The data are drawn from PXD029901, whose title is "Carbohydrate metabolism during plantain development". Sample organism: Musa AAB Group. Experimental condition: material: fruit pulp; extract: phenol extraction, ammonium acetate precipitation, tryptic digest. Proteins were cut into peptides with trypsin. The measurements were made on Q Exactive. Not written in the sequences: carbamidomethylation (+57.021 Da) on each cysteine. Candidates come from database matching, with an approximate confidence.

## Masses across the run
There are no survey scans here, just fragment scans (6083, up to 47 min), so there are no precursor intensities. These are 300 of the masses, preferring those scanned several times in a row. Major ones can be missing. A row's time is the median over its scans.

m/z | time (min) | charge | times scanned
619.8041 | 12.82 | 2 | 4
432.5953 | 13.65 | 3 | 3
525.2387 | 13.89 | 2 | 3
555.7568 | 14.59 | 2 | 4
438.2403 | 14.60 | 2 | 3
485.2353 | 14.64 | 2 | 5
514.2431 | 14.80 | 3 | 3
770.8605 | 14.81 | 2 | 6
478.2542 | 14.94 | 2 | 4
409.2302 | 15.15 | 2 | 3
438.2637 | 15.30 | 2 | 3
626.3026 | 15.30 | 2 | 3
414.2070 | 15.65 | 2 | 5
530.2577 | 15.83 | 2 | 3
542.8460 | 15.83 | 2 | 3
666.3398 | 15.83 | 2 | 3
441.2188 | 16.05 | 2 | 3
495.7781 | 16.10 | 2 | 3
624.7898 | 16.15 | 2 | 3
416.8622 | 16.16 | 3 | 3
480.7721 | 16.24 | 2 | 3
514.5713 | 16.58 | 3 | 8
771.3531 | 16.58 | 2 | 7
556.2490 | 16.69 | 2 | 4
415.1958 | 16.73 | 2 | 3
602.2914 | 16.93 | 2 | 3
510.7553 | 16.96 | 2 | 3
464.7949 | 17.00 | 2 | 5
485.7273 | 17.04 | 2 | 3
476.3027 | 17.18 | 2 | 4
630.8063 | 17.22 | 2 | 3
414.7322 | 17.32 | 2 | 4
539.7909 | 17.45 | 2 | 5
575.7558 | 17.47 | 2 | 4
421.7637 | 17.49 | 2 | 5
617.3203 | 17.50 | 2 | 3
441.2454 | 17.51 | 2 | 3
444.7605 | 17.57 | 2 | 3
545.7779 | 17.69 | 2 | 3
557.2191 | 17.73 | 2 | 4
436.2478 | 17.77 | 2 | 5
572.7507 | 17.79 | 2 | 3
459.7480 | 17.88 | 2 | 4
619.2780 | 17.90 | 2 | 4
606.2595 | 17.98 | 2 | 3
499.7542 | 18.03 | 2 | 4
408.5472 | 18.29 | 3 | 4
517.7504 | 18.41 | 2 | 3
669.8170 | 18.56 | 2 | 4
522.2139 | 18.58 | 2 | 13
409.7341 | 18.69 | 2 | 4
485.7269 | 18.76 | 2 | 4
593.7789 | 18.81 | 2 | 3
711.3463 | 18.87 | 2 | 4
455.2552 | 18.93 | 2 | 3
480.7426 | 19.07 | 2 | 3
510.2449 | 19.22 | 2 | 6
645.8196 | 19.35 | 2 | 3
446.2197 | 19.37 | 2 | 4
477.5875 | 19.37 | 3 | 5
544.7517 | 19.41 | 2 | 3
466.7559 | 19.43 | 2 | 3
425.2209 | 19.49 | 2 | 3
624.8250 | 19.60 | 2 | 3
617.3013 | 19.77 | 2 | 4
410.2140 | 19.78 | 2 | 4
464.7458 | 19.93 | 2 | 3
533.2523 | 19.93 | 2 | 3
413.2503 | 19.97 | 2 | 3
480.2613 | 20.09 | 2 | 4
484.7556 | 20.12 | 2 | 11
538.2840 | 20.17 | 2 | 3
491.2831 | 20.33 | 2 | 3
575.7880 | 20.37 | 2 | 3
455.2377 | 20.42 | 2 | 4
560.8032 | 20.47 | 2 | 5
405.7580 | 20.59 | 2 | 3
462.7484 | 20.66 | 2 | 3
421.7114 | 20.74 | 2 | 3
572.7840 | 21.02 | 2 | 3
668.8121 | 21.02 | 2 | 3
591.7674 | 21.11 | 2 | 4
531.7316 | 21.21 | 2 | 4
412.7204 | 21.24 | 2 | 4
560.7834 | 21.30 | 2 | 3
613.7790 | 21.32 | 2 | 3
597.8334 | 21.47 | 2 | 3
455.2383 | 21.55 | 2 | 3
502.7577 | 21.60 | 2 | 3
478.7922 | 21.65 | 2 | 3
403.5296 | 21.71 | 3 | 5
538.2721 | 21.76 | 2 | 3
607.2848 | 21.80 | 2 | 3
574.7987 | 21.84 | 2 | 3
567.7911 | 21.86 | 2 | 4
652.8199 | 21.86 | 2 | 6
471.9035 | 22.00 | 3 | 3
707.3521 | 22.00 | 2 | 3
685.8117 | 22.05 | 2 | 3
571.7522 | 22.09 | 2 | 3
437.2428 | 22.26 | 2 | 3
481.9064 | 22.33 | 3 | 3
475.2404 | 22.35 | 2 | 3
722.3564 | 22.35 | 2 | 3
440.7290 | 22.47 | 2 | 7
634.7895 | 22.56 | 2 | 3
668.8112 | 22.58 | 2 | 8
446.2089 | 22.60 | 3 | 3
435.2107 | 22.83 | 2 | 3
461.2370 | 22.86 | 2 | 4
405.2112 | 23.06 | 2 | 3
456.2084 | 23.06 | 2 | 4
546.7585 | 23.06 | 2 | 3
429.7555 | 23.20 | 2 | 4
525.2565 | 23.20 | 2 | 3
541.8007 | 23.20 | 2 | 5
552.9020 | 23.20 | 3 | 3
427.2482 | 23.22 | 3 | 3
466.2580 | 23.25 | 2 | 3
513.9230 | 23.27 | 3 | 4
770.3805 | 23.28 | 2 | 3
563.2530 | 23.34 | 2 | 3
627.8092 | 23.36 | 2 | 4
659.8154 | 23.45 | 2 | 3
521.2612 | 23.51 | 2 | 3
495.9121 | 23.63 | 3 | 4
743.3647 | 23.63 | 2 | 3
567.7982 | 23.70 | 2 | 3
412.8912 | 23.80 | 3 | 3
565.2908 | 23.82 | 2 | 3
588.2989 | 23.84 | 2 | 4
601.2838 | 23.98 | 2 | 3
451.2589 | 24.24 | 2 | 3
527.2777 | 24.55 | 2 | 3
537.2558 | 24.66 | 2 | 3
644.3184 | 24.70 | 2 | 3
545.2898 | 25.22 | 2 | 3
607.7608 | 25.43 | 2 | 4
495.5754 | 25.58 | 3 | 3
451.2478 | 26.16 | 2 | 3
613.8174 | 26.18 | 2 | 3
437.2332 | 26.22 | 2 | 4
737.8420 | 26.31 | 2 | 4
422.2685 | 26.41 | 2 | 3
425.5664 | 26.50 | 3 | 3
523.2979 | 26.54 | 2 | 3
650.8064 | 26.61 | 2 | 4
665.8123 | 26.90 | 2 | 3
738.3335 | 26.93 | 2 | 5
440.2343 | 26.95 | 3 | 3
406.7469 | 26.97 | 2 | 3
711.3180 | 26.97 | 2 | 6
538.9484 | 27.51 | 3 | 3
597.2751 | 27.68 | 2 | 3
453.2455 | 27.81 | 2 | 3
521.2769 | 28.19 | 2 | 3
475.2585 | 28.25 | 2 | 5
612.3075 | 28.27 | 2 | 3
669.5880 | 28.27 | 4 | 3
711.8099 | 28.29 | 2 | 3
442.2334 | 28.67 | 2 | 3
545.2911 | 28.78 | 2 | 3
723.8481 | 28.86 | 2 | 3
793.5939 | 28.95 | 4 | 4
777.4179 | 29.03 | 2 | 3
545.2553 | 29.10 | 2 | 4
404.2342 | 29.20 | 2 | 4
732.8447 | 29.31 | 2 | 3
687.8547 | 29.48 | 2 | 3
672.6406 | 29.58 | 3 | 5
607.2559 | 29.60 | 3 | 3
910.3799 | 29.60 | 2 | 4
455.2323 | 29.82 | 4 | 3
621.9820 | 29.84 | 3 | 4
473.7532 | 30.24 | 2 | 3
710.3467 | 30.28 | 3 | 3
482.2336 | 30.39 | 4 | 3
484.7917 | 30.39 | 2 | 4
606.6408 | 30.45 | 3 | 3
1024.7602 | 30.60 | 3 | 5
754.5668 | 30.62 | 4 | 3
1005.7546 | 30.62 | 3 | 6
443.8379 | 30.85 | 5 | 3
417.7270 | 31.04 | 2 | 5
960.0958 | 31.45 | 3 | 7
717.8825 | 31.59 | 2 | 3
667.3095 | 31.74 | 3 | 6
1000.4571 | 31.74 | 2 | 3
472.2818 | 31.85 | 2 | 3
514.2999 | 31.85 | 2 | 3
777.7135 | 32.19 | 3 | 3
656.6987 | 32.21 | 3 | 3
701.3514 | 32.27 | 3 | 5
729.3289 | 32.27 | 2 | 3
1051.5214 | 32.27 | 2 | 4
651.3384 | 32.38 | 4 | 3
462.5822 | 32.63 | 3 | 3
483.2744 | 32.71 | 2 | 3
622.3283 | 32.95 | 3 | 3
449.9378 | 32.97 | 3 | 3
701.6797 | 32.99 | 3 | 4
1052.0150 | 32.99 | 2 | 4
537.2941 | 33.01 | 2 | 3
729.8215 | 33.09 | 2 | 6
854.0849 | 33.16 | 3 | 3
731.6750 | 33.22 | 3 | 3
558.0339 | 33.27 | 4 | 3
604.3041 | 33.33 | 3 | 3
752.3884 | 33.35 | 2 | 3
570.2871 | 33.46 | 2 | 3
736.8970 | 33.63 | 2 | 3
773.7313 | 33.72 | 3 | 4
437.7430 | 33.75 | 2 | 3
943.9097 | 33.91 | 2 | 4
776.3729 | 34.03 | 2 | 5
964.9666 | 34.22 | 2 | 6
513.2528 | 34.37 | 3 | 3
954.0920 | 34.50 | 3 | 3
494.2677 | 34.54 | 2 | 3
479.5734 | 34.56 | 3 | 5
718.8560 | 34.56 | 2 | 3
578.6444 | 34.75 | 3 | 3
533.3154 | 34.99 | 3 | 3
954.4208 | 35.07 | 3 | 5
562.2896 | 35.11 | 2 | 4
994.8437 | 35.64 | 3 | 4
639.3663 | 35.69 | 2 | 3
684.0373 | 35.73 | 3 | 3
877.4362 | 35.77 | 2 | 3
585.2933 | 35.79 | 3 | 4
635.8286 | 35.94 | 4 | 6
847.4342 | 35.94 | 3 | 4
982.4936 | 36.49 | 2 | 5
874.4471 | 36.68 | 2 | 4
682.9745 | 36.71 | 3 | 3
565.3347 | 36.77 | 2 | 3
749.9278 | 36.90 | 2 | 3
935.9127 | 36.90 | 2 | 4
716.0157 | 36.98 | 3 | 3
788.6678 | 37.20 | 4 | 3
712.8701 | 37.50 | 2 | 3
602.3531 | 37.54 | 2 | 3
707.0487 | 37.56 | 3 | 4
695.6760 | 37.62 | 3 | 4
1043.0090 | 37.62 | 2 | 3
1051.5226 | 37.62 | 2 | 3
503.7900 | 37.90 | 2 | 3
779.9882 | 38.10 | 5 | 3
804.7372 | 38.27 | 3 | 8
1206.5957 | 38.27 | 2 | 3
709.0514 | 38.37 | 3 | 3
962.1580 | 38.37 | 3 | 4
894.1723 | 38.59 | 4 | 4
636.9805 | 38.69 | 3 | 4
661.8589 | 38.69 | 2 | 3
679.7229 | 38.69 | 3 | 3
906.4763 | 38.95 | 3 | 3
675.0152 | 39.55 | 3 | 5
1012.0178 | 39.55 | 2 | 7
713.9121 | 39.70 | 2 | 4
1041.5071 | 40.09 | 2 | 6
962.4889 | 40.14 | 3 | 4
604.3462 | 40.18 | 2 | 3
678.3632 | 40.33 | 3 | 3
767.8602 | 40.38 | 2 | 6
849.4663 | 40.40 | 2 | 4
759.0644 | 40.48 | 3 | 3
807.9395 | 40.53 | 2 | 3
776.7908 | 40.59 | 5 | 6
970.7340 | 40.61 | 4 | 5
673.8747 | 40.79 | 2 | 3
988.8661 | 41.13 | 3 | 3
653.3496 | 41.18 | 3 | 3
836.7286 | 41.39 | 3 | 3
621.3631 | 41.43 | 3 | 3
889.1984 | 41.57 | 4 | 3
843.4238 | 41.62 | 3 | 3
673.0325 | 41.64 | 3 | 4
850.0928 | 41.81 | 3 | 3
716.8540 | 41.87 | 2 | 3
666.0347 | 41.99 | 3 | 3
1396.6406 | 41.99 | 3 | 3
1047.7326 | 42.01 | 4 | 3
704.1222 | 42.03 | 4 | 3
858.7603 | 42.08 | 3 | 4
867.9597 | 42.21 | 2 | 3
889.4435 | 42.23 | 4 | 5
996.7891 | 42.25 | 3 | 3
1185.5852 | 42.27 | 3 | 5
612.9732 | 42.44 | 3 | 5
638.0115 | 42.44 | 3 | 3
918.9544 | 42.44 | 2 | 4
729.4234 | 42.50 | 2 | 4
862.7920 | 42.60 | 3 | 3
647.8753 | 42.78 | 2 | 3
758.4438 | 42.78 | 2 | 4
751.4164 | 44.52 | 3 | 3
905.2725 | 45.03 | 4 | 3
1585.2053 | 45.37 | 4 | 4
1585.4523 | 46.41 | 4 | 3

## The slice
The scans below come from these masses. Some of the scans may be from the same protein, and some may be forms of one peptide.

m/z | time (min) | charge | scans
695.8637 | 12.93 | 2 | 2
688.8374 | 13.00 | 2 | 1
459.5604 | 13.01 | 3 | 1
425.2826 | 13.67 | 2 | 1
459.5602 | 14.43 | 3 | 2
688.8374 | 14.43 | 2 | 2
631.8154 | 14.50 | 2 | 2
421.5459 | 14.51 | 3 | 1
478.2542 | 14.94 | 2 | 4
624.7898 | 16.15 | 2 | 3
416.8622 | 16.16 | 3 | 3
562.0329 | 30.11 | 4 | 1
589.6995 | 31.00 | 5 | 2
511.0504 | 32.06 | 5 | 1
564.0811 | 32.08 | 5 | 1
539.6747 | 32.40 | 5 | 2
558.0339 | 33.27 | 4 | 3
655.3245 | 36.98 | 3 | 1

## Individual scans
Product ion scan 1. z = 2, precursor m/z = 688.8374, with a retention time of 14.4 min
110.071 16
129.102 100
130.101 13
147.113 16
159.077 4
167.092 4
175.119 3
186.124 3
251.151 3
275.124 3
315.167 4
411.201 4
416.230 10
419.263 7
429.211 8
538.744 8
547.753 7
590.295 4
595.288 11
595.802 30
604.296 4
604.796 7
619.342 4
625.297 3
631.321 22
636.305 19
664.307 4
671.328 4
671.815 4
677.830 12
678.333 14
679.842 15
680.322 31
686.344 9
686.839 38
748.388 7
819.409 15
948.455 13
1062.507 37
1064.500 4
Peptide: DAKNEAEEASGKK
Estimated probability: 0.99
What each peak is: 129.102 is y1-H2O, 147.113 is y1, 159.077 is a2, 186.124 is internal GK, 315.167 is b3, 411.201 is b4-H2O, 419.263 is y4, 429.211 is b4, 595.802 is y11++, 619.342 is y6, 631.321 is y12++, 679.842 is precursor-H2O++, 680.322 is precursor-NH3++, 748.388 is y7, 819.409 is y8, 948.455 is y9, 1062.507 is y10

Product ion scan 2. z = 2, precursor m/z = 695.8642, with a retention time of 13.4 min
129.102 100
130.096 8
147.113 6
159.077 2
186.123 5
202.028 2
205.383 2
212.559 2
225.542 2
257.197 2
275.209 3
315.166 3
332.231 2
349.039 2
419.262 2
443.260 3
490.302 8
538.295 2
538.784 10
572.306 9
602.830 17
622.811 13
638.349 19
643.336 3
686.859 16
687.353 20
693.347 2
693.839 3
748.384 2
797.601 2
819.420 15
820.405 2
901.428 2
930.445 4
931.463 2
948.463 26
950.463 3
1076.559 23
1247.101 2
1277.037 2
Peptide: DAKKEAEEASGKK
Estimated probability: 0.75
What each peak is: 129.102 is y1-H2O, 147.113 is y1, 159.077 is a2, 186.123 is internal GK, 257.197 is y2-H2O, 275.209 is y2, 315.166 is b3, 332.231 is y3, 419.262 is y4, 443.260 is b4, 490.302 is y5, 538.784 is y10++, 572.306 is b5, 602.830 is y11++, 622.811 is b12++, 638.349 is y12++, 643.336 is b6, 686.859 is precursor-H2O++, 687.353 is precursor-NH3++, 748.384 is y7, 819.420 is y8, 901.428 is b8, 930.445 is y9-H2O, 948.463 is y9, 1076.559 is y10

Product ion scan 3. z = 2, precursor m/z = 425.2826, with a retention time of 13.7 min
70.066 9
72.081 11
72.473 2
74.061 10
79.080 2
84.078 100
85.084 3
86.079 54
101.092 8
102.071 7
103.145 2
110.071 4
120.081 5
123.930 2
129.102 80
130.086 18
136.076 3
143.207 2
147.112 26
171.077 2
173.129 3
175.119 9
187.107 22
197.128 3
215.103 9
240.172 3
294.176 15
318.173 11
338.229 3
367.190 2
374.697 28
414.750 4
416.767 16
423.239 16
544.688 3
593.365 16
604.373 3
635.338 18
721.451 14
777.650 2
Peptide: unidentified

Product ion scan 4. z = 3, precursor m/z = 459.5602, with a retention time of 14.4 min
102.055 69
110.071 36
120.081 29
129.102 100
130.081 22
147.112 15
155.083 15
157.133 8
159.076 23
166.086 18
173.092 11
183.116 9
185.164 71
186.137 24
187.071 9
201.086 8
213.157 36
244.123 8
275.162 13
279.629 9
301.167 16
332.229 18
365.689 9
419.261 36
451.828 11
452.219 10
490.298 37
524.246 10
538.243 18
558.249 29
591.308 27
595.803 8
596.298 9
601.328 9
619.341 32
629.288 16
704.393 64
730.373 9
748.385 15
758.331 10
Same neutral mass as scan 1, in a different charge state and at about the same time. Recurring here: that scan's y1, y4, y6, y7 and y11++.
Peptide: DAKNEAEEASGKK
Estimated probability: 0.99
What each peak is: 102.055 is immonium E, 129.102 is y1-H2O, 147.112 is y1, 159.076 is a2, 187.071 is b2, 279.629 is b5++, 301.167 is y6-H2O++, 332.229 is y3, 365.689 is y7-H2O++, 419.261 is y4, 490.298 is y5, 558.249 is b5, 595.803 is y11++, 601.328 is y6-H2O, 619.341 is y6, 629.288 is b6, 730.373 is y7-H2O, 748.385 is y7, 758.331 is b7

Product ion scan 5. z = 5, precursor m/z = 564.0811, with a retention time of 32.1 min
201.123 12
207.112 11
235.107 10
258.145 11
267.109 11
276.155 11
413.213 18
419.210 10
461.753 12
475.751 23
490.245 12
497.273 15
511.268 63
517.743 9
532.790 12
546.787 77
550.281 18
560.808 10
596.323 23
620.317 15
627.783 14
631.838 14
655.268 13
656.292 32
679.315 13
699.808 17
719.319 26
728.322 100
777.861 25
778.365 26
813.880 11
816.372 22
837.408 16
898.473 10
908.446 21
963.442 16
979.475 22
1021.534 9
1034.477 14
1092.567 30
Peptide: HKIEEEIAAAVAVGSGGYAFHEHHEK
Estimated probability: 0.95
What each peak is: 207.112 is y3++, 235.107 is internal YA, 258.145 is y2-H2O, 267.109 is internal HE, 276.155 is y2, 413.213 is y3, 475.751 is b8++, 511.268 is b9++, 517.743 is y8++, 546.787 is b10++, 596.323 is b11++, 627.783 is y10++, 631.838 is b12++, 656.292 is y11++, 679.315 is y5, 699.808 is y12++, 719.319 is y13-H2O++, 728.322 is y13++, 777.861 is y14++, 778.365 is y14++ isotope, 816.372 is y6, 963.442 is y7, 1021.534 is b9, 1034.477 is y8, 1092.567 is b10

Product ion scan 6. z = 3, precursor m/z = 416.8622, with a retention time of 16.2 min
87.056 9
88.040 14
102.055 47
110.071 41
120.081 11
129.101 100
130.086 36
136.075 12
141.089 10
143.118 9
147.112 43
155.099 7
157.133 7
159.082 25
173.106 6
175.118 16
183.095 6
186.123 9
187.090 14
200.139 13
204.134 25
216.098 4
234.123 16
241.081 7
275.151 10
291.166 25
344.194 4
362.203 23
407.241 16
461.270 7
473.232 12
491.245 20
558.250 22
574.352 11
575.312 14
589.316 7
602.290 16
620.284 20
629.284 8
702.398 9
Against scan 4, the neutral mass is about 128.09 Da lighter. Recurring here: scan 4's b5, b6 and y1. Moved by the same mass: scan 4's y3 to 204.134 (y2 here), y4 to 291.166 (y3 here), y5 to 362.203 (y4 here), y6 to 491.245 (y5 here), y7 to 620.284 (y6 here).
Peptide: DAKNEAEEASGK
Estimated probability: 0.99
What each peak is: 87.056 is immonium N, 88.040 is a1, 102.055 is immonium E, 129.101 is y1-H2O, 130.086 is y1-NH3, 147.112 is y1, 186.123 is y2-H2O, 204.134 is y2, 216.098 is internal ASG, 291.166 is y3, 344.194 is y4-H2O, 362.203 is y4, 473.232 is y5-H2O, 491.245 is y5, 558.250 is b5, 620.284 is y6, 629.284 is b6

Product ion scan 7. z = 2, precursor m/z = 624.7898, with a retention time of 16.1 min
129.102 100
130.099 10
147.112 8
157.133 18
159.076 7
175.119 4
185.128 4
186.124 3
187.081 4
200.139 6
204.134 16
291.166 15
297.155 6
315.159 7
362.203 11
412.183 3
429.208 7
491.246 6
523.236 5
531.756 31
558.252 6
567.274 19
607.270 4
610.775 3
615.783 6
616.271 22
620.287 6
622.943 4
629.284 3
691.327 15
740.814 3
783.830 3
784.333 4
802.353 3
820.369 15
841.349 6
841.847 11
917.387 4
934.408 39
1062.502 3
Same neutral mass as scan 6, at another charge and at about the same time. Shared peaks include scan 6's b5, b6, y1, y2, y3, y4, y5 and y6.
Peptide: DAKNEAEEASGK
Estimated probability: 0.99
What each peak is: 129.102 is y1-H2O, 147.112 is y1, 159.076 is a2, 186.124 is y2-H2O, 200.139 is internal AK, 204.134 is y2, 291.166 is y3, 297.155 is b3-H2O, 362.203 is y4, 412.183 is b4-NH3, 429.208 is b4, 491.246 is y5, 531.756 is y10++, 558.252 is b5, 567.274 is y11++, 615.783 is precursor-H2O++, 616.271 is precursor-NH3++, 620.287 is y6, 629.284 is b6, 691.327 is y7, 802.353 is y8-H2O, 820.369 is y8, 917.387 is y9-NH3, 934.408 is y9, 1062.502 is y10

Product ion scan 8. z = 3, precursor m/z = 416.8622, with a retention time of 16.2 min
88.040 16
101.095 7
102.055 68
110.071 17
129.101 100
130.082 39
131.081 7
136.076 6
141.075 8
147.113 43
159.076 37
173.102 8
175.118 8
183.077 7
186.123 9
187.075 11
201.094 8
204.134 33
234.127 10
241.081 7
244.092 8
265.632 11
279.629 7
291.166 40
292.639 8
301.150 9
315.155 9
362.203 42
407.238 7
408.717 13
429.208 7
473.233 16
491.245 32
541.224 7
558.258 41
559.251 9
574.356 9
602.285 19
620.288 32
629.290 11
The same precursor as scan 6 and at about the same time. Shared peaks include scan 6's b6, y1, y2, y3, y4, y5 and y6.
Peptide: DAKNEAEEASGK
Estimated probability: 0.99
What each peak is: 88.040 is a1, 102.055 is immonium E, 129.101 is y1-H2O, 147.113 is y1, 159.076 is a2, 186.123 is y2-H2O, 204.134 is y2, 244.092 is internal NE, 279.629 is b5++, 291.166 is y3, 362.203 is y4, 429.208 is b4, 473.233 is y5-H2O, 491.245 is y5, 541.224 is b5-NH3, 620.288 is y6, 629.290 is b6

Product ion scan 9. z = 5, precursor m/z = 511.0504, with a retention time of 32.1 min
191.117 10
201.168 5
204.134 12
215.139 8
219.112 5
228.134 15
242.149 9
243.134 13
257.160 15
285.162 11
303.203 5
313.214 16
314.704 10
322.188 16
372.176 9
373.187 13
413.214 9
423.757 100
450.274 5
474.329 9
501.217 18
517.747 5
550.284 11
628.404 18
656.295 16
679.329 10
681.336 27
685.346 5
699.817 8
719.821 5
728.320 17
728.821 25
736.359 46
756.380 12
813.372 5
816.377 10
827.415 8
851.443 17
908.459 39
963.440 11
Against scan 5, this peptide measures about 265.15 Da lighter. Shared peaks include that scan's y3, y5, y6, y7, y8++, y11++, y12++ and y13++. Shifted by that mass: scan 5's b9 to 756.380 (b7 here), b10 to 827.415 (b8 here).
Peptide: IEEEIAAAVAVGSGGYAFHEHHEK
Estimated probability: 0.99
What each peak is: 215.139 is a2, 228.134 is internal AVG, 242.149 is internal AAV, 243.134 is b2, 372.176 is b3, 413.214 is y3, 501.217 is b4, 517.747 is y8++, 550.284 is y4, 656.295 is y11++, 679.329 is y5, 685.346 is b6, 699.817 is y12++, 719.821 is y13-NH3++, 728.320 is y13++, 728.821 is y13++ isotope, 756.380 is b7, 813.372 is y15++, 816.377 is y6, 827.415 is b8, 908.459 is b9-H2O, 963.440 is y7

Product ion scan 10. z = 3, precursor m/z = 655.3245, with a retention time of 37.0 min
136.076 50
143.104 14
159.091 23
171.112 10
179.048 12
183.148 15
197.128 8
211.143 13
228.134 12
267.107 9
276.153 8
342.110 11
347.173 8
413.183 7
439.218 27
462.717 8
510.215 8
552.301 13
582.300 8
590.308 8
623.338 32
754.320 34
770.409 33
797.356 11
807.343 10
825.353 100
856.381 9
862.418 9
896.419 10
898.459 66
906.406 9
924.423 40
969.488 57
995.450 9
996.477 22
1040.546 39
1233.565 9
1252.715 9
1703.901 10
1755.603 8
Peptide: EHLGEMGAVAAGAFALYEK
Estimated probability: 0.99
What each peak is: 136.076 is immonium Y, 171.112 is internal LG, 228.134 is internal GAV, 267.107 is b2, 276.153 is y2, 347.173 is internal AGAF, 413.183 is b8++, 439.218 is y3, 462.717 is b9++, 552.301 is y4, 623.338 is y5, 754.320 is b7, 770.409 is y6, 797.356 is a8, 807.343 is b8-H2O, 825.353 is b8, 898.459 is y8, 906.406 is b9-H2O, 924.423 is b9, 969.488 is y9, 995.450 is b10, 1040.546 is y10

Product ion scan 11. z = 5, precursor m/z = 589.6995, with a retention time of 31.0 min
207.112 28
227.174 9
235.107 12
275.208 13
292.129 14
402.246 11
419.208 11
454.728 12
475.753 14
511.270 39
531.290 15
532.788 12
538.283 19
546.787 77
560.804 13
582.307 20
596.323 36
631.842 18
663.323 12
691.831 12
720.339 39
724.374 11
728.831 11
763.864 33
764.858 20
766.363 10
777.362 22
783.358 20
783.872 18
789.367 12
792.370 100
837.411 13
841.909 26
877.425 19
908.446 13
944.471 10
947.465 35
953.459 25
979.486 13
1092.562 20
Against scan 5, the neutral mass is about 128.09 Da heavier. The peaks in common include that scan's b8++, b9++, b10, b10++, b11++ and b12++. Moved by the same mass, divided by the ion's charge: that scan's y6 to 944.471 (y7 here), y10++ to 691.831 (y11++ here), y11++ to 720.339 (y12++ here), y12++ to 763.864 (y13++ here), y13++ to 792.370 (y14++ here).
Peptide: HKIEEEIAAAVAVGSGGYAFHEHHEKK
Estimated probability: 0.95
What each peak is: 207.112 is internal YA-CO, 235.107 is internal YA, 275.208 is y2, 292.129 is internal GYA, 475.753 is b8++, 511.270 is b9++, 538.283 is b10-NH3++, 546.787 is b10++, 596.323 is b11++, 631.842 is b12++, 663.323 is y10++, 691.831 is y11++, 720.339 is y12++, 763.864 is y13++, 766.363 is b6, 783.358 is y14-H2O++, 783.872 is y14-NH3++, 792.370 is y14++, 841.909 is y15++, 877.425 is y16++, 944.471 is y7, 953.459 is y18-H2O++, 1092.562 is b10

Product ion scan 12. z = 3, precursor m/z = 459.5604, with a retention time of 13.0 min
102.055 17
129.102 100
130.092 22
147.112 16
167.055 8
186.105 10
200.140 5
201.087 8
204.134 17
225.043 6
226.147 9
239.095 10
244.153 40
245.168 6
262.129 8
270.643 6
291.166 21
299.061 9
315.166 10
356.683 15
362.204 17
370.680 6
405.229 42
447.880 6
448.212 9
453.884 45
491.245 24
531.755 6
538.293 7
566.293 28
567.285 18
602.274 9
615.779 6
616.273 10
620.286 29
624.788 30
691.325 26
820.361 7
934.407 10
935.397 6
Against scan 7, this peptide measures about 128.09 Da heavier. Shared peaks include that scan's y3, y4, y5, y6, y7, y8, y9 and y10++.
Peptide: KDAKNEAEEASGK
Estimated probability: 0.99
What each peak is: 102.055 is immonium E, 129.102 is y1-H2O, 147.112 is y1, 200.140 is internal AK, 201.087 is internal EA, 204.134 is y2, 270.643 is b5-NH3++, 291.166 is y3, 315.166 is b3, 362.204 is y4, 370.680 is b7-NH3++, 453.884 is precursor-NH3+++, 491.245 is y5, 531.755 is y10++, 602.274 is y6-H2O, 615.779 is b12++, 616.273 is y12-NH3++, 620.286 is y6, 624.788 is y12++, 691.325 is y7, 820.361 is y8, 934.407 is y9

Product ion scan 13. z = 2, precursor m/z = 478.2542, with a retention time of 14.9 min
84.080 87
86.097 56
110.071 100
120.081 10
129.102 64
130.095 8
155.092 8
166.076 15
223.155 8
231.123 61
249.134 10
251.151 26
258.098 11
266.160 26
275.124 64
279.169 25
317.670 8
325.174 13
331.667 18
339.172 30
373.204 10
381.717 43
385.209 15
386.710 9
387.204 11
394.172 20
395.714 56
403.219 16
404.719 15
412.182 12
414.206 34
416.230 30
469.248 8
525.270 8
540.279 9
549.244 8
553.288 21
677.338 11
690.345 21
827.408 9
Peptide: KHHHHLF
Estimated probability: 0.99
What each peak is: 84.080 is immonium K-NH3, 86.097 is immonium L/I, 110.071 is immonium H, 120.081 is immonium F, 223.155 is internal HL-CO, 249.134 is b2-NH3, 251.151 is internal HL, 266.160 is b2, 275.124 is internal HH, 279.169 is y2, 339.172 is b5++, 385.209 is b3-H2O, 386.710 is b6-H2O++, 387.204 is b6-NH3++, 395.714 is b6++, 403.219 is b3, 412.182 is internal HHH, 414.206 is y6++, 416.230 is y3, 469.248 is precursor-H2O++, 525.270 is internal HHHL, 540.279 is b4, 549.244 is internal HHHH, 553.288 is y4, 677.338 is b5, 690.345 is y5, 827.408 is y6

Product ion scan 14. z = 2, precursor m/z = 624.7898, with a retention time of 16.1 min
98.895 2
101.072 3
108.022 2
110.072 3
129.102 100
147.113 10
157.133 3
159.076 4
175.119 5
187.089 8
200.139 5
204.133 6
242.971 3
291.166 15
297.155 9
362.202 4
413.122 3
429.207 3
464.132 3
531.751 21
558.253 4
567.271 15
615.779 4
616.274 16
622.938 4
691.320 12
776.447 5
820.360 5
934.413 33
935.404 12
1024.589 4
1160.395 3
Same precursor as scan 7 and at about the same time. Shared peaks include that scan's y2, y3, y4, y7, y8, y9, y10++ and y11++.
Peptide: DAKNEAEEASGK
Estimated probability: 0.99
What each peak is: 129.102 is y1-H2O, 147.113 is y1, 159.076 is a2, 200.139 is internal AK, 204.133 is y2, 291.166 is y3, 297.155 is b3-H2O, 362.202 is y4, 429.207 is b4, 531.751 is y10++, 558.253 is b5, 567.271 is y11++, 615.779 is precursor-H2O++, 616.274 is precursor-NH3++, 691.320 is y7, 820.360 is y8, 934.413 is y9

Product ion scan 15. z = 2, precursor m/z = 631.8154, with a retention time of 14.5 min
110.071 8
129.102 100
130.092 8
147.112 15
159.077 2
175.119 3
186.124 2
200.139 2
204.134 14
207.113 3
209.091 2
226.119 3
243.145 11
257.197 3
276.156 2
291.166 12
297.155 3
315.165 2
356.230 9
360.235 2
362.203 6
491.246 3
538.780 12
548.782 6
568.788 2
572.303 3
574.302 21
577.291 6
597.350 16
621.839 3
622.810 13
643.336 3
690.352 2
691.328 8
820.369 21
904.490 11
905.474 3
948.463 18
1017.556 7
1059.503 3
Peptide: DAKKEAEEASGK
Estimated probability: 0.99
What each peak is: 129.102 is y1-H2O, 147.112 is y1, 159.077 is a2, 186.124 is y2-H2O, 200.139 is internal AK, 204.134 is y2, 257.197 is internal KK, 291.166 is y3, 297.155 is b3-H2O, 315.165 is b3, 362.203 is y4, 491.246 is y5, 538.780 is y10++, 572.303 is b5, 574.302 is y11++, 622.810 is precursor-H2O++, 643.336 is b6, 691.328 is y7, 820.369 is y8, 948.463 is y9, 1059.503 is b10
Probable second peptide in the scan: NKITITNDKGR (2+), giving 175.119 is y1, 243.145 is b2, 356.230 is b3, 360.235 is y3, 690.352 is y6, 904.490 is y8

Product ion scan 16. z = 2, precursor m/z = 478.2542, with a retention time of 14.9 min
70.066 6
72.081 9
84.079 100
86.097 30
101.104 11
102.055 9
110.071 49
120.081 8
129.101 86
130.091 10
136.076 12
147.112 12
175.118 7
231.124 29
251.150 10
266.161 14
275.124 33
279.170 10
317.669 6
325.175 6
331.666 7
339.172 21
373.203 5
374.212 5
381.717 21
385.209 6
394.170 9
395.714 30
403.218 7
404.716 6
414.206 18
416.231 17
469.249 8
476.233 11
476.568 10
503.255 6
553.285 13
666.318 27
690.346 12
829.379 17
Same precursor as scan 13 and at about the same time. The peaks in common include that scan's b3, b5++, b6++, y2, y3, y4, y5 and y6++.
Peptide: KHHHHLF
Estimated probability: 0.99
What each peak is: 84.079 is immonium K-NH3, 86.097 is immonium L/I, 110.071 is immonium H, 120.081 is immonium F, 266.161 is b2, 279.170 is y2, 339.172 is b5++, 385.209 is b3-H2O, 395.714 is b6++, 403.218 is b3, 414.206 is y6++, 416.231 is y3, 469.249 is precursor-H2O++, 553.285 is y4, 690.346 is y5

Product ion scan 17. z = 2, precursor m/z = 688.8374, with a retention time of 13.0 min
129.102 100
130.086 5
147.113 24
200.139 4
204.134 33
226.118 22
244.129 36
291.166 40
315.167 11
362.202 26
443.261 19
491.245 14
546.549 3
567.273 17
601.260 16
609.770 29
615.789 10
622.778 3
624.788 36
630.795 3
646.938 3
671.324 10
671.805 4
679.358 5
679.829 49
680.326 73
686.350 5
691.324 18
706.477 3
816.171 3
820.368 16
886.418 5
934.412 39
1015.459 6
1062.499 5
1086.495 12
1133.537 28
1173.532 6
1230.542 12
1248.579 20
Same neutral mass as scan 12, in a different charge state and at about the same time. Shared peaks include that scan's y2, y3, y4, y5, y7, y8, y9 and y12++.
Peptide: KDAKNEAEEASGK
Estimated probability: 0.99
What each peak is: 129.102 is y1-H2O, 130.086 is y1-NH3, 147.113 is y1, 200.139 is internal AK, 204.134 is y2, 226.118 is b2-H2O, 244.129 is b2, 291.166 is y3, 315.167 is b3, 362.202 is y4, 443.261 is b4, 491.245 is y5, 567.273 is y11++, 615.789 is b12++, 624.788 is y12++, 679.829 is precursor-H2O++, 680.326 is precursor-NH3++, 686.350 is b6, 691.324 is y7, 820.368 is y8, 886.418 is b8, 934.412 is y9, 1015.459 is b9, 1062.499 is y10, 1086.495 is b10, 1133.537 is y11, 1173.532 is b11, 1230.542 is b12, 1248.579 is y12

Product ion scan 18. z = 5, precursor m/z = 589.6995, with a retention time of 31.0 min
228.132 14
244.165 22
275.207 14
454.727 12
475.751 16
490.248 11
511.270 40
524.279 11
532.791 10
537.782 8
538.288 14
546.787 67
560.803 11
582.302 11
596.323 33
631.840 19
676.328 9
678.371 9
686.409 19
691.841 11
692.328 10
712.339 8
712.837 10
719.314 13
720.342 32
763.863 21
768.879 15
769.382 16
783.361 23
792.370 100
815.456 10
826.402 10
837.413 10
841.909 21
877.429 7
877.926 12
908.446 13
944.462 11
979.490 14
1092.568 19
The same precursor as scan 11 and at about the same time. Shared peaks include scan 11's y2, y7, y11++, y12++, y13++, y14++, y15++ and y16++.
Peptide: HKIEEEIAAAVAVGSGGYAFHEHHEKK
Estimated probability: 0.90
What each peak is: 228.132 is internal AVG, 275.207 is y2, 475.751 is b8++, 511.270 is b9++, 524.279 is y4-NH3, 537.782 is b10-H2O++, 546.787 is b10++, 596.323 is b11++, 631.840 is b12++, 678.371 is y5, 691.841 is y11++, 720.342 is y12++, 763.863 is y13++, 783.361 is y14-H2O++, 792.370 is y14++, 841.909 is y15++, 877.429 is y16++, 877.926 is y16++ isotope, 944.462 is y7, 1092.568 is b10

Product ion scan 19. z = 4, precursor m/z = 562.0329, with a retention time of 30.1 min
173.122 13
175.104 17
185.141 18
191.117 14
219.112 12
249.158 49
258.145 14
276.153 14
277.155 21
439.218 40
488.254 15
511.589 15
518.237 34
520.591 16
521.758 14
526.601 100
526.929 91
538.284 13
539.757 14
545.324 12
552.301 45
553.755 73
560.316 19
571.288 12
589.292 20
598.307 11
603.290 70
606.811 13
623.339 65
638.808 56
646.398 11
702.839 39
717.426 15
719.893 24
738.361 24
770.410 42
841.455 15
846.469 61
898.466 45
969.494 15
Against scan 10, the neutral mass is about 281.15 Da heavier. The peaks in common include scan 10's y2, y3, y4, y5, y6, y8 and y9. Shifted by that mass, divided by the ion's charge: scan 10's b8++ to 553.755 (b10++ here), b9++ to 603.290 (b11++ here).
Peptide: HKEHLGEM[+15.9949]GAVAAGAFALYEK
Estimated probability: 0.98
What each peak is: 191.117 is internal AF-CO, 219.112 is internal AF, 249.158 is internal LY-CO, 258.145 is y2-H2O, 276.153 is y2, 277.155 is internal LY, 439.218 is y3, 518.237 is b9++, 552.301 is y4, 553.755 is b10++, 603.290 is b11++, 623.339 is y5, 638.808 is b12++, 702.839 is b14++, 738.361 is b15++, 770.410 is y6, 898.466 is y8, 969.494 is y9

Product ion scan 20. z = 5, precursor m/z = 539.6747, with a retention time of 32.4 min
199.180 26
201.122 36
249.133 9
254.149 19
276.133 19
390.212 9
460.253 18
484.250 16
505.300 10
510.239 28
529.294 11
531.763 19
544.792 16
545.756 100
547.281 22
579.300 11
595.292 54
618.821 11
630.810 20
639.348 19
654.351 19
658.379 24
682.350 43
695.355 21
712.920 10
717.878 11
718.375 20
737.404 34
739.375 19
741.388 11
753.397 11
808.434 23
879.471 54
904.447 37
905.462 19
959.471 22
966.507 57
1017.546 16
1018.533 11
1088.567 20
Peptide: HKEHLGEMGAVAAGAFALYEKHEAK
Estimated probability: 0.90
What each peak is: 201.122 is y2-NH3, 249.133 is b2-NH3, 276.133 is internal GAF, 484.250 is y4, 510.239 is b9++, 544.792 is y9++, 545.756 is b10++, 595.292 is b11++, 630.810 is b12++, 682.350 is y12++, 717.878 is y13++, 741.388 is y6, 753.397 is y14++, 904.447 is y7, 1017.546 is y8, 1088.567 is y9

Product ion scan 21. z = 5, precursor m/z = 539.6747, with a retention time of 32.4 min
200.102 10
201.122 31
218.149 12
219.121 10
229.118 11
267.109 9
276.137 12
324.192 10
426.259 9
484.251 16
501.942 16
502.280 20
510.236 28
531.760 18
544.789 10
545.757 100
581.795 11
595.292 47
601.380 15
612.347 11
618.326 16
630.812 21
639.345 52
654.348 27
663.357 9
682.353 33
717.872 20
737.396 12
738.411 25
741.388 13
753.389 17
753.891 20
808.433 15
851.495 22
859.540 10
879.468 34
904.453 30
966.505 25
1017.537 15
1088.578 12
Same precursor as scan 20 and at about the same time. The peaks in common include that scan's y6, y7, y8, y9, y9++, y12++, y13++ and y14++.
Peptide: HKEHLGEMGAVAAGAFALYEKHEAK
Estimated probability: 0.99
What each peak is: 200.102 is internal AAG, 201.122 is y2-NH3, 218.149 is y2, 267.109 is internal EH, 484.251 is y4, 510.236 is b9++, 544.789 is y9++, 545.757 is b10++, 595.292 is b11++, 612.347 is y5, 618.326 is y10++, 630.812 is b12++, 682.353 is y12++, 717.872 is y13++, 741.388 is y6, 753.389 is y14++, 753.891 is y14++ isotope, 904.453 is y7, 1017.537 is y8, 1088.578 is y9

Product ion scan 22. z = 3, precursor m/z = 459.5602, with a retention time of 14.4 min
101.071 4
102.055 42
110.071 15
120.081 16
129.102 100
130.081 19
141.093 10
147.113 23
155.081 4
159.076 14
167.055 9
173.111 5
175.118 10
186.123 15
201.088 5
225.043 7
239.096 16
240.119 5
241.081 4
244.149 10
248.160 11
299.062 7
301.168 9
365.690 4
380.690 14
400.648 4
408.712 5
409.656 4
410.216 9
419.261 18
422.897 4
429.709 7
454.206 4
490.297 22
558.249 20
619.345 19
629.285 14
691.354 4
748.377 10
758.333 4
The same precursor as scan 4 and at about the same time. The peaks in common include that scan's b5, b6, b7, y1, y4, y5, y6 and y7.
Peptide: DAKNEAEEASGKK
Estimated probability: 0.99
What each peak is: 102.055 is immonium E, 129.102 is y1-H2O, 147.113 is y1, 159.076 is a2, 301.168 is y6-H2O++, 365.690 is y7-H2O++, 410.216 is y8++, 419.261 is y4, 490.297 is y5, 558.249 is b5, 619.345 is y6, 629.285 is b6, 748.377 is y7, 758.333 is b7

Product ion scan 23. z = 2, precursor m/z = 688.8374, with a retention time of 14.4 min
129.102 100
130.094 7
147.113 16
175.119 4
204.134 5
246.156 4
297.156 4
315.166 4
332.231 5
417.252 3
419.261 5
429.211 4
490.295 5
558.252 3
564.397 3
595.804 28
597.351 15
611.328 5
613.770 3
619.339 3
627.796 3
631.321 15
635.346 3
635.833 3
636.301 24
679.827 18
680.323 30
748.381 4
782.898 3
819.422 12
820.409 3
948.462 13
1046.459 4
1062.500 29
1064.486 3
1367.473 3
Same precursor as scan 1 and at about the same time. Recurring here: scan 1's y4, y6, y7, y8, y9, y10, y11++ and y12++.
Peptide: DAKNEAEEASGKK
Estimated probability: 0.99
What each peak is: 129.102 is y1-H2O, 147.113 is y1, 297.156 is b3-H2O, 315.166 is b3, 332.231 is y3, 419.261 is y4, 429.211 is b4, 490.295 is y5, 558.252 is b5, 595.804 is y11++, 619.339 is y6, 631.321 is y12++, 679.827 is precursor-H2O++, 680.323 is precursor-NH3++, 748.381 is y7, 819.422 is y8, 948.462 is y9, 1062.500 is y10

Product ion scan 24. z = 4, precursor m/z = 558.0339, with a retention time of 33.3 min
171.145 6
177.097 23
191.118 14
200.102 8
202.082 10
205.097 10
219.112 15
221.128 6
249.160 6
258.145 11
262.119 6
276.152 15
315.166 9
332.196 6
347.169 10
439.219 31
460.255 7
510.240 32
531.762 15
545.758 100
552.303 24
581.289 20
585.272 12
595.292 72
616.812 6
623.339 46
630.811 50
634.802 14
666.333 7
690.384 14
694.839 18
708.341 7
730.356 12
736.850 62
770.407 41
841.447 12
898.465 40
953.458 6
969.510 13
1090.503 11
Compared with scan 19, the neutral mass is about 16.00 Da lighter. The peaks in common include that scan's y2, y3, y4, y5, y6, y8 and y9. Moved by the same mass, divided by the ion's charge: scan 19's b9++ to 510.240, b10++ to 545.758, b11++ to 595.292, b12++ to 630.811, b14++ to 694.839.
Peptide: HKEHLGEMGAVAAGAFALYEK
Estimated probability: 0.99
What each peak is: 191.118 is internal AF-CO, 200.102 is internal AAG, 219.112 is internal AF, 258.145 is y2-H2O, 276.152 is y2, 332.196 is internal FAL, 347.169 is internal AGAF, 439.219 is y3, 510.240 is b9++, 545.758 is b10++, 552.303 is y4, 595.292 is b11++, 623.339 is y5, 630.811 is b12++, 666.333 is b13++, 694.839 is b14++, 730.356 is b15++, 770.407 is y6, 841.447 is y7, 898.465 is y8, 969.510 is y9, 1090.503 is b10

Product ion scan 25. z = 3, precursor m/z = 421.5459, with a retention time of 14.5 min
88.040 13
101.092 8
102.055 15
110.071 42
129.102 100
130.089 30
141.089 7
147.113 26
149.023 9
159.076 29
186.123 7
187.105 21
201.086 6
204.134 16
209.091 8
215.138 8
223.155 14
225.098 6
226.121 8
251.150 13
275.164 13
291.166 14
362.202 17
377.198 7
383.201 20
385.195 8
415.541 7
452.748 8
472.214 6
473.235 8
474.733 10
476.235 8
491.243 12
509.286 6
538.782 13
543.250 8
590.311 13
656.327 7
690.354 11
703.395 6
Same neutral mass as scan 15, at another charge and at about the same time. Shared peaks include that scan's y1, y2, y3, y4, y5 and y10++.
Peptide: DAKKEAEEASGK
Estimated probability: 0.99
What each peak is: 88.040 is a1, 102.055 is immonium E, 129.102 is y1-H2O, 130.089 is y1-NH3, 147.113 is y1, 159.076 is a2, 186.123 is y2-H2O, 187.105 is y2-NH3, 204.134 is y2, 291.166 is y3, 362.202 is y4, 383.201 is y11+++, 415.541 is precursor-H2O+++, 473.235 is y5-H2O, 474.733 is y9++, 491.243 is y5, 538.782 is y10++

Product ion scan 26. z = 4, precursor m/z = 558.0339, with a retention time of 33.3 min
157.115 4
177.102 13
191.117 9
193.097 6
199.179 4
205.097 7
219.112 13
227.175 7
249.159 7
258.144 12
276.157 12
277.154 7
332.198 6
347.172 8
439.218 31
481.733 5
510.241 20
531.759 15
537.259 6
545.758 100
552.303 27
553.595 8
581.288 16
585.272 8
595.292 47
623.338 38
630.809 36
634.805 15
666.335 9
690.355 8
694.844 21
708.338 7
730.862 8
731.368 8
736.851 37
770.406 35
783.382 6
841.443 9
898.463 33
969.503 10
Same precursor as scan 24 and at about the same time. The peaks in common include scan 24's y2, y3, y4, y5, y6, y7, y8 and y9.
Peptide: HKEHLGEMGAVAAGAFALYEK
Estimated probability: 0.99
What each peak is: 191.117 is internal AF-CO, 219.112 is internal AF, 249.159 is internal LY-CO, 258.144 is y2-H2O, 276.157 is y2, 277.154 is internal LY, 332.198 is internal FAL, 347.172 is internal AGAF, 439.218 is y3, 481.733 is b8++, 510.241 is b9++, 545.758 is b10++, 552.303 is y4, 595.292 is b11++, 623.338 is y5, 630.809 is b12++, 666.335 is b13++, 694.844 is b14++, 770.406 is y6, 841.443 is y7, 898.463 is y8, 969.503 is y9

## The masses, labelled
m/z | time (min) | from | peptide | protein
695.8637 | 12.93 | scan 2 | DAKKEAEEASGKK (uncertain) | a variant or close relative of (wild Malaysian banana) hypothetical protein (A0A804L6B9), if the peptide is right
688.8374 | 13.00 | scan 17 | KDAKNEAEEASGK | (wild Malaysian banana) hypothetical protein (A0A804L6B9)
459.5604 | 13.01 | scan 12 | KDAKNEAEEASGK | (wild Malaysian banana) hypothetical protein (A0A804L6B9)
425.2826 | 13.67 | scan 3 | not assigned | -
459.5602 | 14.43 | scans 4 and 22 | DAKNEAEEASGKK | (wild Malaysian banana) hypothetical protein (A0A804L6B9)
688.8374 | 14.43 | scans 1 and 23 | DAKNEAEEASGKK | (wild Malaysian banana) hypothetical protein (A0A804L6B9)
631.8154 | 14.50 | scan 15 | DAKKEAEEASGK | a variant or close relative of (wild Malaysian banana) hypothetical protein (A0A804L6B9)
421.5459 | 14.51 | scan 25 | DAKKEAEEASGK | a variant or close relative of (wild Malaysian banana) hypothetical protein (A0A804L6B9)
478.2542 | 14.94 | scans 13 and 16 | KHHHHLF | (wild Malaysian banana) hypothetical protein (A0A804L6B9)
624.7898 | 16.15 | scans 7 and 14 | DAKNEAEEASGK | (wild Malaysian banana) hypothetical protein (A0A804L6B9)
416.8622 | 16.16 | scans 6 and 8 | DAKNEAEEASGK | (wild Malaysian banana) hypothetical protein (A0A804L6B9)
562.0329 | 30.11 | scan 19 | HKEHLGEM[+15.9949]GAVAAGAFALYEK | (wild Malaysian banana) hypothetical protein (A0A804L6B9)
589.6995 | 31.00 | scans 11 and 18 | HKIEEEIAAAVAVGSGGYAFHEHHEKK | (wild Malaysian banana) hypothetical protein (A0A804L6B9)
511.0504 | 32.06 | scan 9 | IEEEIAAAVAVGSGGYAFHEHHEK | (wild Malaysian banana) hypothetical protein (A0A804L6B9)
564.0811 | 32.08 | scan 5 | HKIEEEIAAAVAVGSGGYAFHEHHEK | (wild Malaysian banana) hypothetical protein (A0A804L6B9)
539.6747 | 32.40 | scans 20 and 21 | HKEHLGEMGAVAAGAFALYEKHEAK | (wild Malaysian banana) hypothetical protein (A0A804L6B9)
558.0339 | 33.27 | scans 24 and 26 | HKEHLGEMGAVAAGAFALYEK | (wild Malaysian banana) hypothetical protein (A0A804L6B9)
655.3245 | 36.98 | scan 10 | EHLGEMGAVAAGAFALYEK | (wild Malaysian banana) hypothetical protein (A0A804L6B9)

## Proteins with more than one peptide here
- Scans 1, 4, 5, 6, 7, 8, 9, 10, 11, 12, 13, 14, 15, 16, 17, 18, 19, 20, 21, 22, 23, 24, 25 and 26: 11 peptides of (wild Malaysian banana) hypothetical protein (GSMUA_15120.1, A0A804L6B9, Musa acuminata) or of its close relatives. Scan 2 may belong here too.